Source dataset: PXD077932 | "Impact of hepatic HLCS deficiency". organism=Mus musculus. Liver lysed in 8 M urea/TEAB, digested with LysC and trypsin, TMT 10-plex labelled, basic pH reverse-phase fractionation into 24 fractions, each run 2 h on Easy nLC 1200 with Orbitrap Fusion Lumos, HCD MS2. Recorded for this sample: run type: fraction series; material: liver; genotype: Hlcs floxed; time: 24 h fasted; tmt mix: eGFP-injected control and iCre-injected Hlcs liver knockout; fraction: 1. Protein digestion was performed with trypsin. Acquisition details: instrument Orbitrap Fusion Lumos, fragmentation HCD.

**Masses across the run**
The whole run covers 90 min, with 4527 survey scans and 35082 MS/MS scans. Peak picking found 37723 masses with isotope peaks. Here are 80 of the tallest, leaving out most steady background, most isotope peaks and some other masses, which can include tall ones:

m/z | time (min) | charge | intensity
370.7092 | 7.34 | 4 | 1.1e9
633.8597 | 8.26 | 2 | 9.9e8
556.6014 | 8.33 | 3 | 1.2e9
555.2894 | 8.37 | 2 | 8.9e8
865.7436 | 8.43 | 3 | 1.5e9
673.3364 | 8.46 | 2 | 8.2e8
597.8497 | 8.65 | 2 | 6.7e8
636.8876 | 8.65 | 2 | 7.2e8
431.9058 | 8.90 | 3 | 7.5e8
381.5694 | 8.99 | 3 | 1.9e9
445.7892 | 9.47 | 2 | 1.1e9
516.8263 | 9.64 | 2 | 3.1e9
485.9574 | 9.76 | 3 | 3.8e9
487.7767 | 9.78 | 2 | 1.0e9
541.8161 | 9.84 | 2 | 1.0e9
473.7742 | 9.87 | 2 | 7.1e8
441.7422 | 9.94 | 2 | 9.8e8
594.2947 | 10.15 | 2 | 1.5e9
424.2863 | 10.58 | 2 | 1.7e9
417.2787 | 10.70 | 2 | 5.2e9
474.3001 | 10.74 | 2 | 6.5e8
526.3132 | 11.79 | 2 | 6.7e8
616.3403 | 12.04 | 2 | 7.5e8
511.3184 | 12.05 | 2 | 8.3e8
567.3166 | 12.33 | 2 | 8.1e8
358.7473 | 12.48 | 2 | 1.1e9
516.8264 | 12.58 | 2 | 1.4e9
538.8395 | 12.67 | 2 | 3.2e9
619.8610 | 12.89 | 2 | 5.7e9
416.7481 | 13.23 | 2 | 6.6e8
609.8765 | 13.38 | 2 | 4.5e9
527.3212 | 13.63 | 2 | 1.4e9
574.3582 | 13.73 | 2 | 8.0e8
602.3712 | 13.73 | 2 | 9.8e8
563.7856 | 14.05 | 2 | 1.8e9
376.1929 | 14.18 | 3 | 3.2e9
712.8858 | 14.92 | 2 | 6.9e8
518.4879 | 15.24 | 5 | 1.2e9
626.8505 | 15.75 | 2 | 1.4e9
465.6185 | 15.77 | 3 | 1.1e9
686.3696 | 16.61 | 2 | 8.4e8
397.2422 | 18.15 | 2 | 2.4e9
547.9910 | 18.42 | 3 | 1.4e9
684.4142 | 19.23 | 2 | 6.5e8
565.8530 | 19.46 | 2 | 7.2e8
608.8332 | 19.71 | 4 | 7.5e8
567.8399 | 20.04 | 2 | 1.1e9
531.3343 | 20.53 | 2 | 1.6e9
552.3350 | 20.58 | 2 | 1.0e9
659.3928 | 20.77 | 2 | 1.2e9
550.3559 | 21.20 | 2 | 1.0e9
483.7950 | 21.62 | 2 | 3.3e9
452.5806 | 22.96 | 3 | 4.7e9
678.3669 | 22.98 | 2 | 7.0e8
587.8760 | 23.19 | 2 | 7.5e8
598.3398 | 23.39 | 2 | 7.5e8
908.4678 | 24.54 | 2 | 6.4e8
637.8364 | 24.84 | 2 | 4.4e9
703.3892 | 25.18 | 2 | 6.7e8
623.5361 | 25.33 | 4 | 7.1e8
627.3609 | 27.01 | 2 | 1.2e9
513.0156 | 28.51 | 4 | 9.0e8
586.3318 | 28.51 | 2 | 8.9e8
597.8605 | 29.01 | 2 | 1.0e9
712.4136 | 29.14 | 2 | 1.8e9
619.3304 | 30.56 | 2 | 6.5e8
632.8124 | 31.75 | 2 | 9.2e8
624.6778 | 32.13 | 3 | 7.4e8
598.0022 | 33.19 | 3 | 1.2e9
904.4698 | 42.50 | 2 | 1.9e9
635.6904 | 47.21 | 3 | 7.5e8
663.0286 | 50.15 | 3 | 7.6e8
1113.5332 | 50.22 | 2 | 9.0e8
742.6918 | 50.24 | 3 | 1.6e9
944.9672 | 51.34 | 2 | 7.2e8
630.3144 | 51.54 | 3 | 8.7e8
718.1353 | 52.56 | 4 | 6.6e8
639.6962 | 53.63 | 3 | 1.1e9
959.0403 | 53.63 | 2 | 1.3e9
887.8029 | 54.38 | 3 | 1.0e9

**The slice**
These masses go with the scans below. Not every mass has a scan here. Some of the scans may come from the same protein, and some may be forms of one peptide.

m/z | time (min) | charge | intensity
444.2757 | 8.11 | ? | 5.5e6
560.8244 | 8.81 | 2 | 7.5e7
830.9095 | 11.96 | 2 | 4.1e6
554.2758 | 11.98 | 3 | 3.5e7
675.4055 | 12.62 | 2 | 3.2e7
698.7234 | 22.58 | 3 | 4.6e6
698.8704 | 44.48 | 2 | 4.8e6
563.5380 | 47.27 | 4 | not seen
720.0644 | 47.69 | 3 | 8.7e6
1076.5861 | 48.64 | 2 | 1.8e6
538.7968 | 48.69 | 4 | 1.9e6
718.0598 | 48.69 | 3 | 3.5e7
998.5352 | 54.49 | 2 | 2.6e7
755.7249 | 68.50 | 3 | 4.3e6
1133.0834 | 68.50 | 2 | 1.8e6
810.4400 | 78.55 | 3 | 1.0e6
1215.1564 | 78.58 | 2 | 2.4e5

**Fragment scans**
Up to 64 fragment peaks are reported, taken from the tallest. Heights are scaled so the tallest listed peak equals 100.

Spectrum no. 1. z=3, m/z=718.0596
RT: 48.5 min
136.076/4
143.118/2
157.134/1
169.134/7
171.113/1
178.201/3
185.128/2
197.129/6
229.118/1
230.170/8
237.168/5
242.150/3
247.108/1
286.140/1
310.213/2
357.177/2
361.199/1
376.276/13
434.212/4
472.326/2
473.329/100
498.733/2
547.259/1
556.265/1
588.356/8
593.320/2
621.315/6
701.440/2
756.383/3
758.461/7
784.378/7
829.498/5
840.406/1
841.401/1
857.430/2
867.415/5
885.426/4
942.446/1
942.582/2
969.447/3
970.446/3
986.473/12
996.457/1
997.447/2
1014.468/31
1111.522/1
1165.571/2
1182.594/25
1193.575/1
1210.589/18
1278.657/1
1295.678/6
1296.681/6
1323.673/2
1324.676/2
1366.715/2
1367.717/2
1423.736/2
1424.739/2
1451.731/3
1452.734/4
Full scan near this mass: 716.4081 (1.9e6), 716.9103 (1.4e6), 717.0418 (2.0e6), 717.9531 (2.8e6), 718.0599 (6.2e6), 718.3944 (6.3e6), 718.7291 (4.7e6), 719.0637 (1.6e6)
Best candidate: RFGPYYTEPVIAGLDPK(tmt)
Estimated confidence: 0.99
Other candidates: nothing close
Matched peaks:
136.076 imm Y
143.118 internal GL-CO
157.134 internal IA-CO
169.134 internal PV-CO
171.113 internal GL
185.128 internal IA
197.129 internal PV
229.118 internal LD
230.170 intact tag
237.168 y2(2+)
242.150 internal IAG
286.140 internal GLD
310.213 internal PVI
357.177 internal AGLD
361.199 b3
376.276 y1
434.212 b7-H2O(2+)
473.329 y2
498.733 b8-H2O(2+)
547.259 b9-H2O(2+)
556.265 b9(2+)
588.356 y3
593.320 a5
621.315 b5
701.440 y4
756.383 a6
758.461 y5
784.378 b6
829.498 y6
857.430 a7
867.415 b7-H2O
885.426 b7
942.582 y7
986.473 a8
996.457 b8-H2O
997.447 b8-NH3
1014.468 b8
1111.522 b9
1182.594 a10
1210.589 b10
1295.678 a11
1296.681 a11 isotope
1323.673 b11
1324.676 b11 isotope
1423.736 a13
1424.739 a13 isotope
1451.731 b13
1452.734 b13 isotope

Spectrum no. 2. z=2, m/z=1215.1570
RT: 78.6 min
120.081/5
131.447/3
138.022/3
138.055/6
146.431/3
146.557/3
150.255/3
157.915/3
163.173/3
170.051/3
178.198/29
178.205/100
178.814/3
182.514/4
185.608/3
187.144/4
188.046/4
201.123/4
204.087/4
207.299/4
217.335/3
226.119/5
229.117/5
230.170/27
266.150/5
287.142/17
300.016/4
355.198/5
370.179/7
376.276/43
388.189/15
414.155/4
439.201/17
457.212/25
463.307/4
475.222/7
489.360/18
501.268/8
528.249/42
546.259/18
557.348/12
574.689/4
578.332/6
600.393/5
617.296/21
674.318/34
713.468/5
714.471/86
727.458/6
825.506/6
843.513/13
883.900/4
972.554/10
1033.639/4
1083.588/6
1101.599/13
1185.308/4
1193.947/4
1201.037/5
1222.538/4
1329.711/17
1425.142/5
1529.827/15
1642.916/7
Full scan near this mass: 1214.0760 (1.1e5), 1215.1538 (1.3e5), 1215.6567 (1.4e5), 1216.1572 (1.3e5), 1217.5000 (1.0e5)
Best candidate: (ac)-MITSAAGIISLLDEEEPQLK(tmt)
Estimated confidence: 0.99
Other candidates: nothing close
Matched peaks:
201.123 internal IS
226.119 internal PQ
229.117 internal LD
230.170 intact tag
287.142 b2
370.179 b3-H2O
376.276 y1
388.189 b3
457.212 b4-H2O
475.222 b4
489.360 y2
528.249 b5-H2O
546.259 b5
600.393 y3-NH3
617.296 b6
674.318 b7
714.471 y4
825.506 y5-H2O
843.513 y5
972.554 y6
1083.588 y7-H2O
1101.599 y7
1329.711 y9
1529.827 y11
1642.916 y12

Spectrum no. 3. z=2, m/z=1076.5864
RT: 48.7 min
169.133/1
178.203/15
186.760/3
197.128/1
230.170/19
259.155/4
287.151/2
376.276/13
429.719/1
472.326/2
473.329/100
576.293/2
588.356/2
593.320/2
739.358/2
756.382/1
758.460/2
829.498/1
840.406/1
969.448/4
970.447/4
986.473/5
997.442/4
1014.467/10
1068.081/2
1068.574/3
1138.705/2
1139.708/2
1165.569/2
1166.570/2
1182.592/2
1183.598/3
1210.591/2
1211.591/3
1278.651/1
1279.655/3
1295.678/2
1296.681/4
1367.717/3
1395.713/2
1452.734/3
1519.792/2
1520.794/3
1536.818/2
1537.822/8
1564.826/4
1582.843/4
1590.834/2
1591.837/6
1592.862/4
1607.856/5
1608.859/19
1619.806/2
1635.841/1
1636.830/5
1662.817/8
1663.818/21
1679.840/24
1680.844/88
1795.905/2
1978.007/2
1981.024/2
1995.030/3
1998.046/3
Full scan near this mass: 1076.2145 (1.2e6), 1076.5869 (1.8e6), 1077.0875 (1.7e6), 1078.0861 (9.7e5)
The same neutral mass as scan 1, at another charge and at about the same time. Recurring here: scan 1's b8, b10, y1, y2, y3, y5 and y6.
Best candidate: RFGPYYTEPVIAGLDPK(tmt)
Estimated confidence: 0.90
Other candidates: nothing close
Matched peaks:
230.170 intact tag
287.151 b2-NH3
376.276 y1
473.329 y2
588.356 y3
758.460 y5
829.498 y6
986.473 a8
997.442 b8-NH3
1014.467 b8
1068.081 precursor-NH3(2+)
1068.574 precursor-NH3(2+) isotope
1138.705 y9
1139.708 y9 isotope
1182.592 a10
1183.598 a10 isotope
1210.591 b10
1211.591 b10 isotope
1536.818 a14
1564.826 b14
1662.817 b15-NH3
1679.840 b15

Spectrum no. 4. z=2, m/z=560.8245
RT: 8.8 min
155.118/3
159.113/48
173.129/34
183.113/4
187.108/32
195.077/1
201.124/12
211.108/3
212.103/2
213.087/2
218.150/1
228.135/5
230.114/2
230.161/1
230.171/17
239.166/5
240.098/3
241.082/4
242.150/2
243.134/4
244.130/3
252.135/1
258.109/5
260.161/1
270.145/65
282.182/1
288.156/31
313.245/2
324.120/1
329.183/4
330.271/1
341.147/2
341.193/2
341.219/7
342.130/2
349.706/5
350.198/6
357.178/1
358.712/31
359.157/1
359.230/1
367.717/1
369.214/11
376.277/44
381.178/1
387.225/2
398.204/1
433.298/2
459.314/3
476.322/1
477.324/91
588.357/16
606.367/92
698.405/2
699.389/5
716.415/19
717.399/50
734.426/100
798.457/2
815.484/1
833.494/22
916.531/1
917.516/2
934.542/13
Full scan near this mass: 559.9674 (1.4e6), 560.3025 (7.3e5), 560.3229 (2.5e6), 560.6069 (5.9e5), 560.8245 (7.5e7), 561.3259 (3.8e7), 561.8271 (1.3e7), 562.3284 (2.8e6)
Best candidate: SVTVQETK(tmt)
Estimated confidence: 0.99
Other candidates: nothing close
Matched peaks:
159.113 a2
173.129 internal VT-CO
183.113 internal VT-H2O
187.108 b2
201.124 internal VT
228.135 internal VQ
230.114 internal QE-CO
230.171 intact tag
240.098 internal QE-H2O
258.109 internal QE
260.161 a3
270.145 b3-H2O
288.156 b3
329.183 internal TVQ
341.147 internal QET-H2O
357.178 internal VQE
358.712 y4-H2O(2+)
359.157 internal QET
359.230 a4
367.717 y4(2+)
369.214 b4-H2O
376.277 y1
387.225 b4
459.314 y2-H2O
477.324 y2
588.357 y3-H2O
606.367 y3
716.415 y4-H2O
717.399 y4-NH3
734.426 y4
815.484 y5-H2O
833.494 y5
916.531 y6-H2O
917.516 y6-NH3
934.542 y6

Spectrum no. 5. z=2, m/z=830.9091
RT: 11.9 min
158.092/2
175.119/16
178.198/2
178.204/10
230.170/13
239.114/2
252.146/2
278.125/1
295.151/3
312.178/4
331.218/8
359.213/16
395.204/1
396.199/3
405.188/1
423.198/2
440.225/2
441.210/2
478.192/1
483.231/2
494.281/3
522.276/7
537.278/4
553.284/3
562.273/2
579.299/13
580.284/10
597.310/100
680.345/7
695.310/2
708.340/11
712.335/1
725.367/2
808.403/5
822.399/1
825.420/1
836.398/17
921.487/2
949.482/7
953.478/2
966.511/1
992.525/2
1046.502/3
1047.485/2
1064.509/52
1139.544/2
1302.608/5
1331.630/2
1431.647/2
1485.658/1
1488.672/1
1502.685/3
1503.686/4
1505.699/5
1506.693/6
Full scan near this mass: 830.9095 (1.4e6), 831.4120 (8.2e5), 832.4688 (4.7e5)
Best candidate: (tmt)-EYGEQIDPSTHR
Estimated confidence: 0.99
Other candidates: nothing close
Matched peaks:
158.092 y1-NH3
175.119 y1
230.170 intact tag
239.114 internal TH
295.151 y2-NH3
312.178 y2
331.218 a1
359.213 b1
396.199 y3-NH3
423.198 internal PSTH
478.192 internal YGEQ
483.231 y4-NH3
494.281 a2
522.276 b2
579.299 b3
580.284 y5-NH3
597.310 y5
680.345 a4
695.310 y6-NH3
708.340 b4
712.335 y6
808.403 a5
822.399 precursor-NH3(2+)
825.420 y7
836.398 b5
921.487 a6
949.482 b6
953.478 y8
1046.502 b7-H2O
1047.485 b7-NH3
1064.509 b7
1139.544 y10
1302.608 y11
1331.630 b10-H2O

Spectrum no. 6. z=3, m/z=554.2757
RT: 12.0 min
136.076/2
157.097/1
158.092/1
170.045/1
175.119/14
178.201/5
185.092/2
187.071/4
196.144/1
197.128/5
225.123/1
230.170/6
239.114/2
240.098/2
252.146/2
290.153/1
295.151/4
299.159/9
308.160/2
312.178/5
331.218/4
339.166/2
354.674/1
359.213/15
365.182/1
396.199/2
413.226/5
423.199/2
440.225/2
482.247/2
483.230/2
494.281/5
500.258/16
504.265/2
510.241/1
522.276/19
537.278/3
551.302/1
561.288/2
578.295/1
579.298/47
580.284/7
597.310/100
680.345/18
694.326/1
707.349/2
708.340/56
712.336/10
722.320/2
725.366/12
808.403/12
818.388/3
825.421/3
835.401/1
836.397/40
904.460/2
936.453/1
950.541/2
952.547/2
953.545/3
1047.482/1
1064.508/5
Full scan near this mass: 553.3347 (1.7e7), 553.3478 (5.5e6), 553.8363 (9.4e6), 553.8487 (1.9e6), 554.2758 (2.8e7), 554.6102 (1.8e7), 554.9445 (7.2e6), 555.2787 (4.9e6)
The same neutral mass as scan 5, in a different charge state and at about the same time. The peaks in common include that scan's b4, b5, b7, y1, y2, y5, y6 and y7.
Best candidate: (tmt)-EYGEQIDPSTHR
Estimated confidence: 0.99
Other candidates: nothing close
Matched peaks:
136.076 imm Y
157.097 internal PS-CO
158.092 y1-NH3
175.119 y1
185.092 internal PS
187.071 internal GE
230.170 intact tag
239.114 internal TH
290.153 y5-H2O(2+)
295.151 y2-NH3
299.159 y5(2+)
312.178 y2
331.218 a1
359.213 b1
396.199 y3-NH3
413.226 y3
423.199 internal PSTH
482.247 y4-H2O
483.230 y4-NH3
494.281 a2
500.258 y4
504.265 b2-H2O
522.276 b2
551.302 a3
561.288 b3-H2O
579.298 b3
580.284 y5-NH3
597.310 y5
680.345 a4
694.326 y6-H2O
708.340 b4
712.336 y6
808.403 y7-NH3
818.388 b5-H2O
825.421 y7
836.397 b5
936.453 y8-NH3
1047.482 b7-NH3
1064.508 b7

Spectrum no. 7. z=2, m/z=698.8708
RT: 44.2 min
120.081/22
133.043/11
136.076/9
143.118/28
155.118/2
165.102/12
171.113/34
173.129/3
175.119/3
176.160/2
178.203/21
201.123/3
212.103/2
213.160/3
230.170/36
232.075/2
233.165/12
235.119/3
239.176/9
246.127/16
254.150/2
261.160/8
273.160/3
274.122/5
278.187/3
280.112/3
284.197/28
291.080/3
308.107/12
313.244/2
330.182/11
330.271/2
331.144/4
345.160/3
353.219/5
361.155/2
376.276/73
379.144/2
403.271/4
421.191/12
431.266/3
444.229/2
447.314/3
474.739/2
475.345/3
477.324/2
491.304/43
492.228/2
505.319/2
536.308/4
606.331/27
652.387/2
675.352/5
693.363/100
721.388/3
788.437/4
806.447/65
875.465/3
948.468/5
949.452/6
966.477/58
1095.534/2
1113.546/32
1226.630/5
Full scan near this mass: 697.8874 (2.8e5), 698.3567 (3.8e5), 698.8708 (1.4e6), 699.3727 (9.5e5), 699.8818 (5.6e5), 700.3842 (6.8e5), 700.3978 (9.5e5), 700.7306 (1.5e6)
Best candidate: AVLFC(cam)LSDDK(tmt)
Estimated confidence: 0.99
Other candidates: nothing close
Matched peaks:
120.081 imm F
133.043 imm C(cam)
143.118 a2
171.113 b2
173.129 internal LS-CO
201.123 internal LS
213.160 internal VL
230.170 intact tag
233.165 internal LF-CO
246.127 internal C(cam)L-CO
261.160 internal LF
274.122 internal C(cam)L
280.112 internal FC(cam)-CO
284.197 b3
308.107 internal FC(cam)
361.155 internal C(cam)LS
376.276 y1
403.271 a4
421.191 internal LFC(cam)
431.266 b4
474.739 y6-H2O(2+)
491.304 y2
606.331 y3
675.352 y4-H2O
693.363 y4
788.437 y5-H2O
806.447 y5
948.468 y6-H2O
949.452 y6-NH3
966.477 y6
1095.534 y7-H2O
1113.546 y7
1226.630 y8

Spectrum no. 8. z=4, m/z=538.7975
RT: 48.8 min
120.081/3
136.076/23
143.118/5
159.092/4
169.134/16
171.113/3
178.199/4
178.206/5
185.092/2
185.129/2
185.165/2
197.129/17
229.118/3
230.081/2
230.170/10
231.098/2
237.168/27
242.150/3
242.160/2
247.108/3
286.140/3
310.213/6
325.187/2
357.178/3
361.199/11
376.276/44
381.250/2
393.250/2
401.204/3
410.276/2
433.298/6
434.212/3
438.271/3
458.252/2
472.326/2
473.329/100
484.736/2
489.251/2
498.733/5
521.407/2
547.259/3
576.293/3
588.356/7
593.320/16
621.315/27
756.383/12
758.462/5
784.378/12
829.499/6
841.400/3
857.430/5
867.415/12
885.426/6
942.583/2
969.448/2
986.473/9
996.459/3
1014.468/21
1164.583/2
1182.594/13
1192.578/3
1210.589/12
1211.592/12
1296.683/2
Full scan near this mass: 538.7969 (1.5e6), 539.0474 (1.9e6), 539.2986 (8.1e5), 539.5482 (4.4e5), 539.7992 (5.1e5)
The same neutral mass as scan 3, in a different charge state and at about the same time. Shared peaks include that scan's b8, b10, y1, y2, y3, y5 and y6.
Best candidate: RFGPYYTEPVIAGLDPK(tmt)
Estimated confidence: 0.99
Other candidates: nothing close
Matched peaks:
120.081 imm F
136.076 imm Y
143.118 internal GL-CO
169.134 internal PV-CO
171.113 internal GL
185.129 internal IA
197.129 internal PV
229.118 internal LD
230.170 intact tag
231.098 internal TE
237.168 y2(2+)
242.150 internal IAG
286.140 internal GLD
310.213 internal PVI
357.178 internal AGLD
361.199 b3
376.276 y1
381.250 internal PVIA
434.212 b7-H2O(2+)
438.271 internal PVIAG
458.252 b4
473.329 y2
498.733 b8-H2O(2+)
547.259 b9-H2O(2+)
588.356 y3
593.320 a5
621.315 b5
756.383 a6
758.462 y5
784.378 b6
829.499 y6
857.430 a7
867.415 b7-H2O
885.426 b7
942.583 y7
986.473 a8
996.459 b8-H2O
1014.468 b8
1182.594 a10
1192.578 b10-H2O
1210.589 b10
1211.592 b10 isotope

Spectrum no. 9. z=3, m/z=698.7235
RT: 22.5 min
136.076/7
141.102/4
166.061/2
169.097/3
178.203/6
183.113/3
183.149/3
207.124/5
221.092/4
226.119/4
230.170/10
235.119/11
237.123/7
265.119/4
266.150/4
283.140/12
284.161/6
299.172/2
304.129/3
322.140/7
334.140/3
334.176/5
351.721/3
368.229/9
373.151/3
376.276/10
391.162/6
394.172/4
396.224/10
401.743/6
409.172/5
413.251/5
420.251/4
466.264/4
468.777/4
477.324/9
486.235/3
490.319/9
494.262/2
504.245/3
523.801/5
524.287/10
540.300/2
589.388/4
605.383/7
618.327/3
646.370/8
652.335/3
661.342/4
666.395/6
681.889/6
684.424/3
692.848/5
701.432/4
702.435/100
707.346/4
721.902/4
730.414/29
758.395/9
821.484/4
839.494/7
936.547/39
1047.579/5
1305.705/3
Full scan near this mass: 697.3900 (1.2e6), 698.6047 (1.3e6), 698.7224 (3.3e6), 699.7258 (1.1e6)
Best candidate: not identified

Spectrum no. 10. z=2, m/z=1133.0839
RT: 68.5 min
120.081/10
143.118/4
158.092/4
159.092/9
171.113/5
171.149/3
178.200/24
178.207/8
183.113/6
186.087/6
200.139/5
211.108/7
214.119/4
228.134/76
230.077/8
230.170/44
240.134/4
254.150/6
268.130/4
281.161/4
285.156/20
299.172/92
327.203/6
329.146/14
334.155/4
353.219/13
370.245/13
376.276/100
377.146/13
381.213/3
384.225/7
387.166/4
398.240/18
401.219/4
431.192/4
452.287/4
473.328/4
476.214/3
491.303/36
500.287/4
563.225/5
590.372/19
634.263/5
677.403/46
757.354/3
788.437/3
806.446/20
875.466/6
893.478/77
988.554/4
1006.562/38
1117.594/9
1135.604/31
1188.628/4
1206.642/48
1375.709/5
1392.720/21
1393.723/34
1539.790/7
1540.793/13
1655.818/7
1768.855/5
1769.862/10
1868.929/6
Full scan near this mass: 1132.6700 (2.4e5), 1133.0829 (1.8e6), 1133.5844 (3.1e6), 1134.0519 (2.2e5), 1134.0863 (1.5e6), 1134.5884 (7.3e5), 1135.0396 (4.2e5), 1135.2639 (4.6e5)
Best candidate: LNAVVNDFWAEISESVDK(tmt)
Estimated confidence: 0.99
Other candidates: nothing close
Matched peaks:
120.081 imm F
143.118 internal AV-CO
158.092 internal NA-CO
159.092 imm W
171.113 internal AV
186.087 internal NA
200.139 a2
211.108 b2-NH3
214.119 internal VN
228.134 b2
230.077 internal ND
230.170 intact tag
281.161 b3-H2O
285.156 internal NAV
299.172 b3
329.146 internal VND
334.155 internal FW
370.245 a4
376.276 y1
377.146 internal NDF
381.213 b4-NH3
384.225 internal NAVV
387.166 internal WAE
398.240 b4
476.214 internal VNDF
491.303 y2
563.225 internal NDFW
590.372 y3
677.403 y4
788.437 y5-H2O
806.446 y5
875.466 y6-H2O
893.478 y6
988.554 y7-H2O
1006.562 y7
1117.594 y8-H2O
1135.604 y8
1188.628 y9-H2O
1206.642 y9
1392.720 y10
1393.723 y10 isotope
1539.790 y11
1768.855 y13
1769.862 y13 isotope

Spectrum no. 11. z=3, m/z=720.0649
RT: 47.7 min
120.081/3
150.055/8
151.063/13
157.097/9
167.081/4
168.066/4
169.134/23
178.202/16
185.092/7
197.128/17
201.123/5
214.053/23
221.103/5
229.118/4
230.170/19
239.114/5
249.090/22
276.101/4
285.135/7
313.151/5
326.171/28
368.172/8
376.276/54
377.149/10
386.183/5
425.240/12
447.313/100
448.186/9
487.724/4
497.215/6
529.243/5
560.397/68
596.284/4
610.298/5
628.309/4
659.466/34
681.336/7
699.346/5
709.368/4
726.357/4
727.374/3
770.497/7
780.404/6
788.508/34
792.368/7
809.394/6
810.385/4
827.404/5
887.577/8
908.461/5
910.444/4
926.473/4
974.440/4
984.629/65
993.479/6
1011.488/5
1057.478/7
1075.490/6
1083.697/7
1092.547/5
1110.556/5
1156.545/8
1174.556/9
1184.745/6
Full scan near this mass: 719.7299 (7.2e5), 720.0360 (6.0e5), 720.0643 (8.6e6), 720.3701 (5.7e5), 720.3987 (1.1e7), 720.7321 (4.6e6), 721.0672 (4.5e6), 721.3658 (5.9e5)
Best candidate: TM(ox)QALEFHTVPVEVLAK(tmt)
Estimated confidence: 0.99
Other candidates: nothing close
Matched peaks:
120.081 imm F
169.134 internal VP-CO
185.092 b2-CH4SO
197.128 internal VP
201.123 internal TV
221.103 internal HT-H2O
229.118 internal VE
230.170 intact tag
239.114 internal HT
249.090 b2
276.101 internal M(ox)Q
285.135 internal FH
313.151 b3-CH4SO
326.171 internal PVE
368.172 internal FHT-H2O
376.276 y1
377.149 b3
386.183 internal FHT
425.240 internal VPVE
447.313 y2
448.186 b4
487.724 b8(2+)
529.243 b9-H2O(2+)
560.397 y3
659.466 y4
770.497 y5-H2O
788.508 y5
887.577 y6
910.444 b8-CH4SO
974.440 b8
984.629 y7
1011.488 b9-CH4SO
1057.478 b9-H2O
1075.490 b9
1083.697 y8
1110.556 b10-CH4SO
1156.545 b10-H2O
1174.556 b10
1184.745 y9

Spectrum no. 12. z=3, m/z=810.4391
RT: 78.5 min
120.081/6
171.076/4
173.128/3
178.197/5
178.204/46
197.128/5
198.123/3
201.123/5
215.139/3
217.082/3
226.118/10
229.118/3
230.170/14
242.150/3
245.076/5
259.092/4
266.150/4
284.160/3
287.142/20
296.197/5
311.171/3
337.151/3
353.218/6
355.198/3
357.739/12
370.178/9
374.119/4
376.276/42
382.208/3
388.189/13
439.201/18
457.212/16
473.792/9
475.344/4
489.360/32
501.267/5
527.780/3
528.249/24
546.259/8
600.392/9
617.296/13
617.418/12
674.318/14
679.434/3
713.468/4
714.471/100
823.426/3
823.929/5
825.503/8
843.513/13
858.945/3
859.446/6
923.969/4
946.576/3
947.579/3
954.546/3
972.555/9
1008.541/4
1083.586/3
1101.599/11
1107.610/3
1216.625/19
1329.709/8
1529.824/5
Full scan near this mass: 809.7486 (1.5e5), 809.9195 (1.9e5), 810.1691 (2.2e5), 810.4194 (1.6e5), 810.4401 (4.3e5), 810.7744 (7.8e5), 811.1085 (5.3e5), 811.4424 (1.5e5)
Same neutral mass as scan 2, at another charge and at about the same time. Recurring here: that scan's y1, y2, y4, y5, y6, y7, y9 and y11.
Best candidate: (ac)-MITSAAGIISLLDEEEPQLK(tmt)
Estimated confidence: 0.99
Other candidates: nothing close
Matched peaks:
173.128 internal IS-CO
197.128 internal IT-H2O
198.123 internal PQ-CO
201.123 internal IS
215.139 internal IT
217.082 internal DE-CO
226.118 internal PQ
229.118 internal LD
230.170 intact tag
242.150 internal QL
245.076 internal DE
259.092 internal EE
287.142 b2
357.739 y4(2+)
370.178 b3-H2O
374.119 internal DEE
376.276 y1
388.189 b3
457.212 b4-H2O
489.360 y2
528.249 b5-H2O
546.259 b5
600.392 y3-NH3
617.296 b6
617.418 y3
674.318 b7
714.471 y4
825.503 y5-H2O
843.513 y5
954.546 y6-H2O
972.555 y6
1083.586 y7-H2O
1101.599 y7
1216.625 y8
1329.709 y9
1529.824 y11

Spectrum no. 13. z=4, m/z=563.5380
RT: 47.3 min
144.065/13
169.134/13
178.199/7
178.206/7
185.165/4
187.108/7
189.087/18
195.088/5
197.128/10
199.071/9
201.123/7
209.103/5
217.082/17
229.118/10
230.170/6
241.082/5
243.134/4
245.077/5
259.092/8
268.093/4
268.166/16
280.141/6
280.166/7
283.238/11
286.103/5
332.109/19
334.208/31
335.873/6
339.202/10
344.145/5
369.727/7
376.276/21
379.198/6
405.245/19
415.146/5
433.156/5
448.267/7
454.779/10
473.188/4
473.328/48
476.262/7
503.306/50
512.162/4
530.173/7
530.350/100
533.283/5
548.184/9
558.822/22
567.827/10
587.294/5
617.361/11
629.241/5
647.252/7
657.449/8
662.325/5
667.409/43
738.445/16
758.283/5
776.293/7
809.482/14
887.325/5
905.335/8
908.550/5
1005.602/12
Best candidate: DTSEDVEELVEPVAAHGPK(tmt)
Estimated confidence: 0.99
Other candidates: nothing close
Matched peaks:
169.134 internal PV-CO
189.087 a2
195.088 internal HG
197.128 internal PV
199.071 b2-H2O
201.123 internal VE-CO
209.103 internal AH
217.082 b2
229.118 internal VE
230.170 intact tag
241.082 internal EE-H2O
243.134 internal EL
245.077 internal ED
259.092 internal EE
268.166 internal PVA
280.141 internal AAH
286.103 b3-H2O
332.109 internal SED
334.208 y4(2+)
335.873 y8(3+)
339.202 internal PVAA
344.145 internal EDV
369.727 y5(2+)
376.276 y1
405.245 y6(2+)
415.146 b4-H2O
433.156 b4
454.779 y7(2+)
473.188 internal EDVE
473.328 y2
476.262 internal PVAAH
503.306 y8(2+)
530.173 b5-H2O
530.350 y3
533.283 internal PVAAHG
548.184 b5
558.822 y9-H2O(2+)
567.827 y9(2+)
617.361 y10(2+)
629.241 b6-H2O
647.252 b6
667.409 y4
738.445 y5
758.283 b7-H2O
776.293 b7
809.482 y6
887.325 b8-H2O
905.335 b8
908.550 y7
1005.602 y8

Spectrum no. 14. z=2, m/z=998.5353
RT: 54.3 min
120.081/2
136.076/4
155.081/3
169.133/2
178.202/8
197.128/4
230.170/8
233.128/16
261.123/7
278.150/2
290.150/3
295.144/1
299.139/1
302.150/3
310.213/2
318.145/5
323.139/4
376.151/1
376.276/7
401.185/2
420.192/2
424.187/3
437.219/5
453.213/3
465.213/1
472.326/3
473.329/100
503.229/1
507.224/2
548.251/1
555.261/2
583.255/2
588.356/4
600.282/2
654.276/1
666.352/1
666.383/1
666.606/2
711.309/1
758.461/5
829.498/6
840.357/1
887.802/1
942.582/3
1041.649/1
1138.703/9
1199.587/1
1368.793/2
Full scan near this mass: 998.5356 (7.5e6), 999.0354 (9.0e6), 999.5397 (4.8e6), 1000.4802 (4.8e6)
Relative to scan 1, the neutral mass is about 156.10 Da lighter. Shared peaks include scan 1's y1, y2, y3, y5, y6 and y7. Moved by the same mass: scan 1's b5 to 465.213 (b4 here).
Best candidate: FGPYYTEPVIAGLDPK(tmt)
Estimated confidence: 0.99
Other candidates: nothing close
Matched peaks:
120.081 imm F
136.076 imm Y
155.081 internal GP
169.133 internal PV-CO
197.128 internal PV
230.170 intact tag
233.128 internal PY-CO
261.123 internal PY
302.150 b3
310.213 internal PVI
318.145 internal GPY
376.276 y1
424.187 internal PYY
437.219 a4
465.213 b4
473.329 y2
588.356 y3
654.276 internal PYYTE
711.309 b6-H2O
758.461 y5
829.498 y6
840.357 b7-H2O
942.582 y7
1041.649 y8
1138.703 y9
1368.793 y11

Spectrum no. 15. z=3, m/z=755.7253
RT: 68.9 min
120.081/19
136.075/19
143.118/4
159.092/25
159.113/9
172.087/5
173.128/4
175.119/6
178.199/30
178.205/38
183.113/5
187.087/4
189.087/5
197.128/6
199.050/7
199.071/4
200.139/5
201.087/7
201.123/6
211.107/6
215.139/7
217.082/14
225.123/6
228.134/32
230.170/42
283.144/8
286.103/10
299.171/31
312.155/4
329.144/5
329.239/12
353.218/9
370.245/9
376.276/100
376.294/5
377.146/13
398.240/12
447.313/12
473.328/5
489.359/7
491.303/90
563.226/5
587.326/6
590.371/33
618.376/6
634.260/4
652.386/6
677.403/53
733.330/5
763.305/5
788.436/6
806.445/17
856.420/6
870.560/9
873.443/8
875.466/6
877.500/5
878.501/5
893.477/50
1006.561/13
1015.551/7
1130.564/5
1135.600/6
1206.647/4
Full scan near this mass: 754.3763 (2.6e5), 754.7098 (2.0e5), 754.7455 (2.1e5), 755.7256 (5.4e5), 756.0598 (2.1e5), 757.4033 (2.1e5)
Same neutral mass as scan 10, in a different charge state and at about the same time. Shared peaks include scan 10's y2, y3, y4, y5, y6, y7, y8 and y9.
Best candidate: LNAVVNDFWAEISESVDK(tmt)
Estimated confidence: 0.99
Other candidates: nothing close
Matched peaks:
120.081 imm F
159.092 imm W
173.128 internal IS-CO
183.113 internal IS-H2O
189.087 internal SE-CO
199.071 internal SE-H2O
200.139 a2
201.087 internal AE
201.123 internal IS
211.107 b2-NH3
217.082 internal SE
228.134 b2
230.170 intact tag
299.171 b3
329.144 internal VND
370.245 a4
376.276 y1
377.146 internal NDF
398.240 b4
491.303 y2
563.226 internal NDFW
590.371 y3
677.403 y4
788.436 y5-H2O
806.445 y5
856.420 b8-NH3
873.443 b8
875.466 y6-H2O
893.477 y6
1006.561 y7
1130.564 b10
1135.600 y8
1206.647 y9

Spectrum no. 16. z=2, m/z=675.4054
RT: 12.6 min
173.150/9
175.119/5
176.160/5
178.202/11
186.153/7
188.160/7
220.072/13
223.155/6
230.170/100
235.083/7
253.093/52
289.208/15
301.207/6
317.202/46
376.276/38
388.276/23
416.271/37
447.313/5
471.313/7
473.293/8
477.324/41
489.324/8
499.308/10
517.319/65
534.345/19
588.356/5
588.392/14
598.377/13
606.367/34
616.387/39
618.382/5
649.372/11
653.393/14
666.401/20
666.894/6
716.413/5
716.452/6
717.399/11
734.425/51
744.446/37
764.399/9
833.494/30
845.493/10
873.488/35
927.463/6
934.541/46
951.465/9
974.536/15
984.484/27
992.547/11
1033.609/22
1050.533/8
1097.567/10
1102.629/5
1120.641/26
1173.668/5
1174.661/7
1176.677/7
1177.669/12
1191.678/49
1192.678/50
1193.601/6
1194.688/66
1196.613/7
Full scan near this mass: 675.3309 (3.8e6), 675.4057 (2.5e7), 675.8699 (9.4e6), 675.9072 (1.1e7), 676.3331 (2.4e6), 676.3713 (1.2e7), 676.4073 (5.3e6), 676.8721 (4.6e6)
Against scan 4, this peptide measures about 229.16 Da heavier. Recurring here: that scan's y1, y2, y3, y4, y5 and y6. Moved by the same mass: that scan's b2 to 416.271, b3 to 517.319, b4 to 616.387.
Best candidate: (tmt)-SVTVQETK(tmt)
Estimated confidence: 0.99
Other candidates: nothing close
Matched peaks:
230.170 intact tag
289.208 a1
317.202 b1
376.276 y1
388.276 a2
416.271 b2
477.324 y2
489.324 a3
499.308 b3-H2O
517.319 b3
588.356 y3-H2O
588.392 a4
598.377 b4-H2O
606.367 y3
616.387 b4
666.401 precursor-H2O(2+)
666.894 precursor-NH3(2+)
716.413 y4-H2O
716.452 a5
717.399 y4-NH3
734.425 y4
744.446 b5
833.494 y5
845.493 a6
873.488 b6
934.541 y6
974.536 b7
1033.609 y7
Apparently also in the isolation window: (tmt)-AVAFQNSQTR (2+, m/z 675.87): y1 175.119, b3 471.313, b4 618.382, y8 951.465, y9 1050.533

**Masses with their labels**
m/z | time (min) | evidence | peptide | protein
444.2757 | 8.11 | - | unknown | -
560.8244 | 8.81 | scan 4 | SVTVQETK(tmt) | Kng1
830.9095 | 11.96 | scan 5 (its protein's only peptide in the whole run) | (tmt)-EYGEQIDPSTHR | Cnpy2 (rests on one peptide)
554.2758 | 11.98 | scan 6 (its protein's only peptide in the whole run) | (tmt)-EYGEQIDPSTHR | Cnpy2 (rests on one peptide)
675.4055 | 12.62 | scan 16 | (tmt)-SVTVQETK(tmt) | Kng1
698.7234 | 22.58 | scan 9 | unknown | -
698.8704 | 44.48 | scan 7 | AVLFC(cam)LSDDK(tmt) | Cfl2
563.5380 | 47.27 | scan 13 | DTSEDVEELVEPVAAHGPK(tmt) | Psmd1
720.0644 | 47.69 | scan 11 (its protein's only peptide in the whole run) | TM(ox)QALEFHTVPVEVLAK(tmt) | Lgals3bp (rests on one peptide)
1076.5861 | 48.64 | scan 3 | RFGPYYTEPVIAGLDPK(tmt) | Psmb3
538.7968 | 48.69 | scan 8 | RFGPYYTEPVIAGLDPK(tmt) | Psmb3
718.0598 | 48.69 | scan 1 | RFGPYYTEPVIAGLDPK(tmt) | Psmb3
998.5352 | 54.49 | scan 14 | FGPYYTEPVIAGLDPK(tmt) | Psmb3
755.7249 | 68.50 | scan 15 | LNAVVNDFWAEISESVDK(tmt) | Psmd1
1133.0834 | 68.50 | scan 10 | LNAVVNDFWAEISESVDK(tmt) | Psmd1
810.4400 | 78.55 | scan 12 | (ac)-MITSAAGIISLLDEEEPQLK(tmt) | Psmd1
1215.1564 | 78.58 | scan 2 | (ac)-MITSAAGIISLLDEEEPQLK(tmt) | Psmd1

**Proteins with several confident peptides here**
- Scans 1, 3, 8 and 14: 2 peptides of Proteasome subunit beta type-3 (Psmb3, Q9R1P1). These scans cover residues 99-115 of its 205 residues.
- Scans 2, 10, 12, 13 and 15: 3 peptides of 26S proteasome non-ATPase regulatory subunit 1 (Psmd1, Q3TXS7). These scans cover residues 1-20, 27-44 and 916-934 of its 953 residues.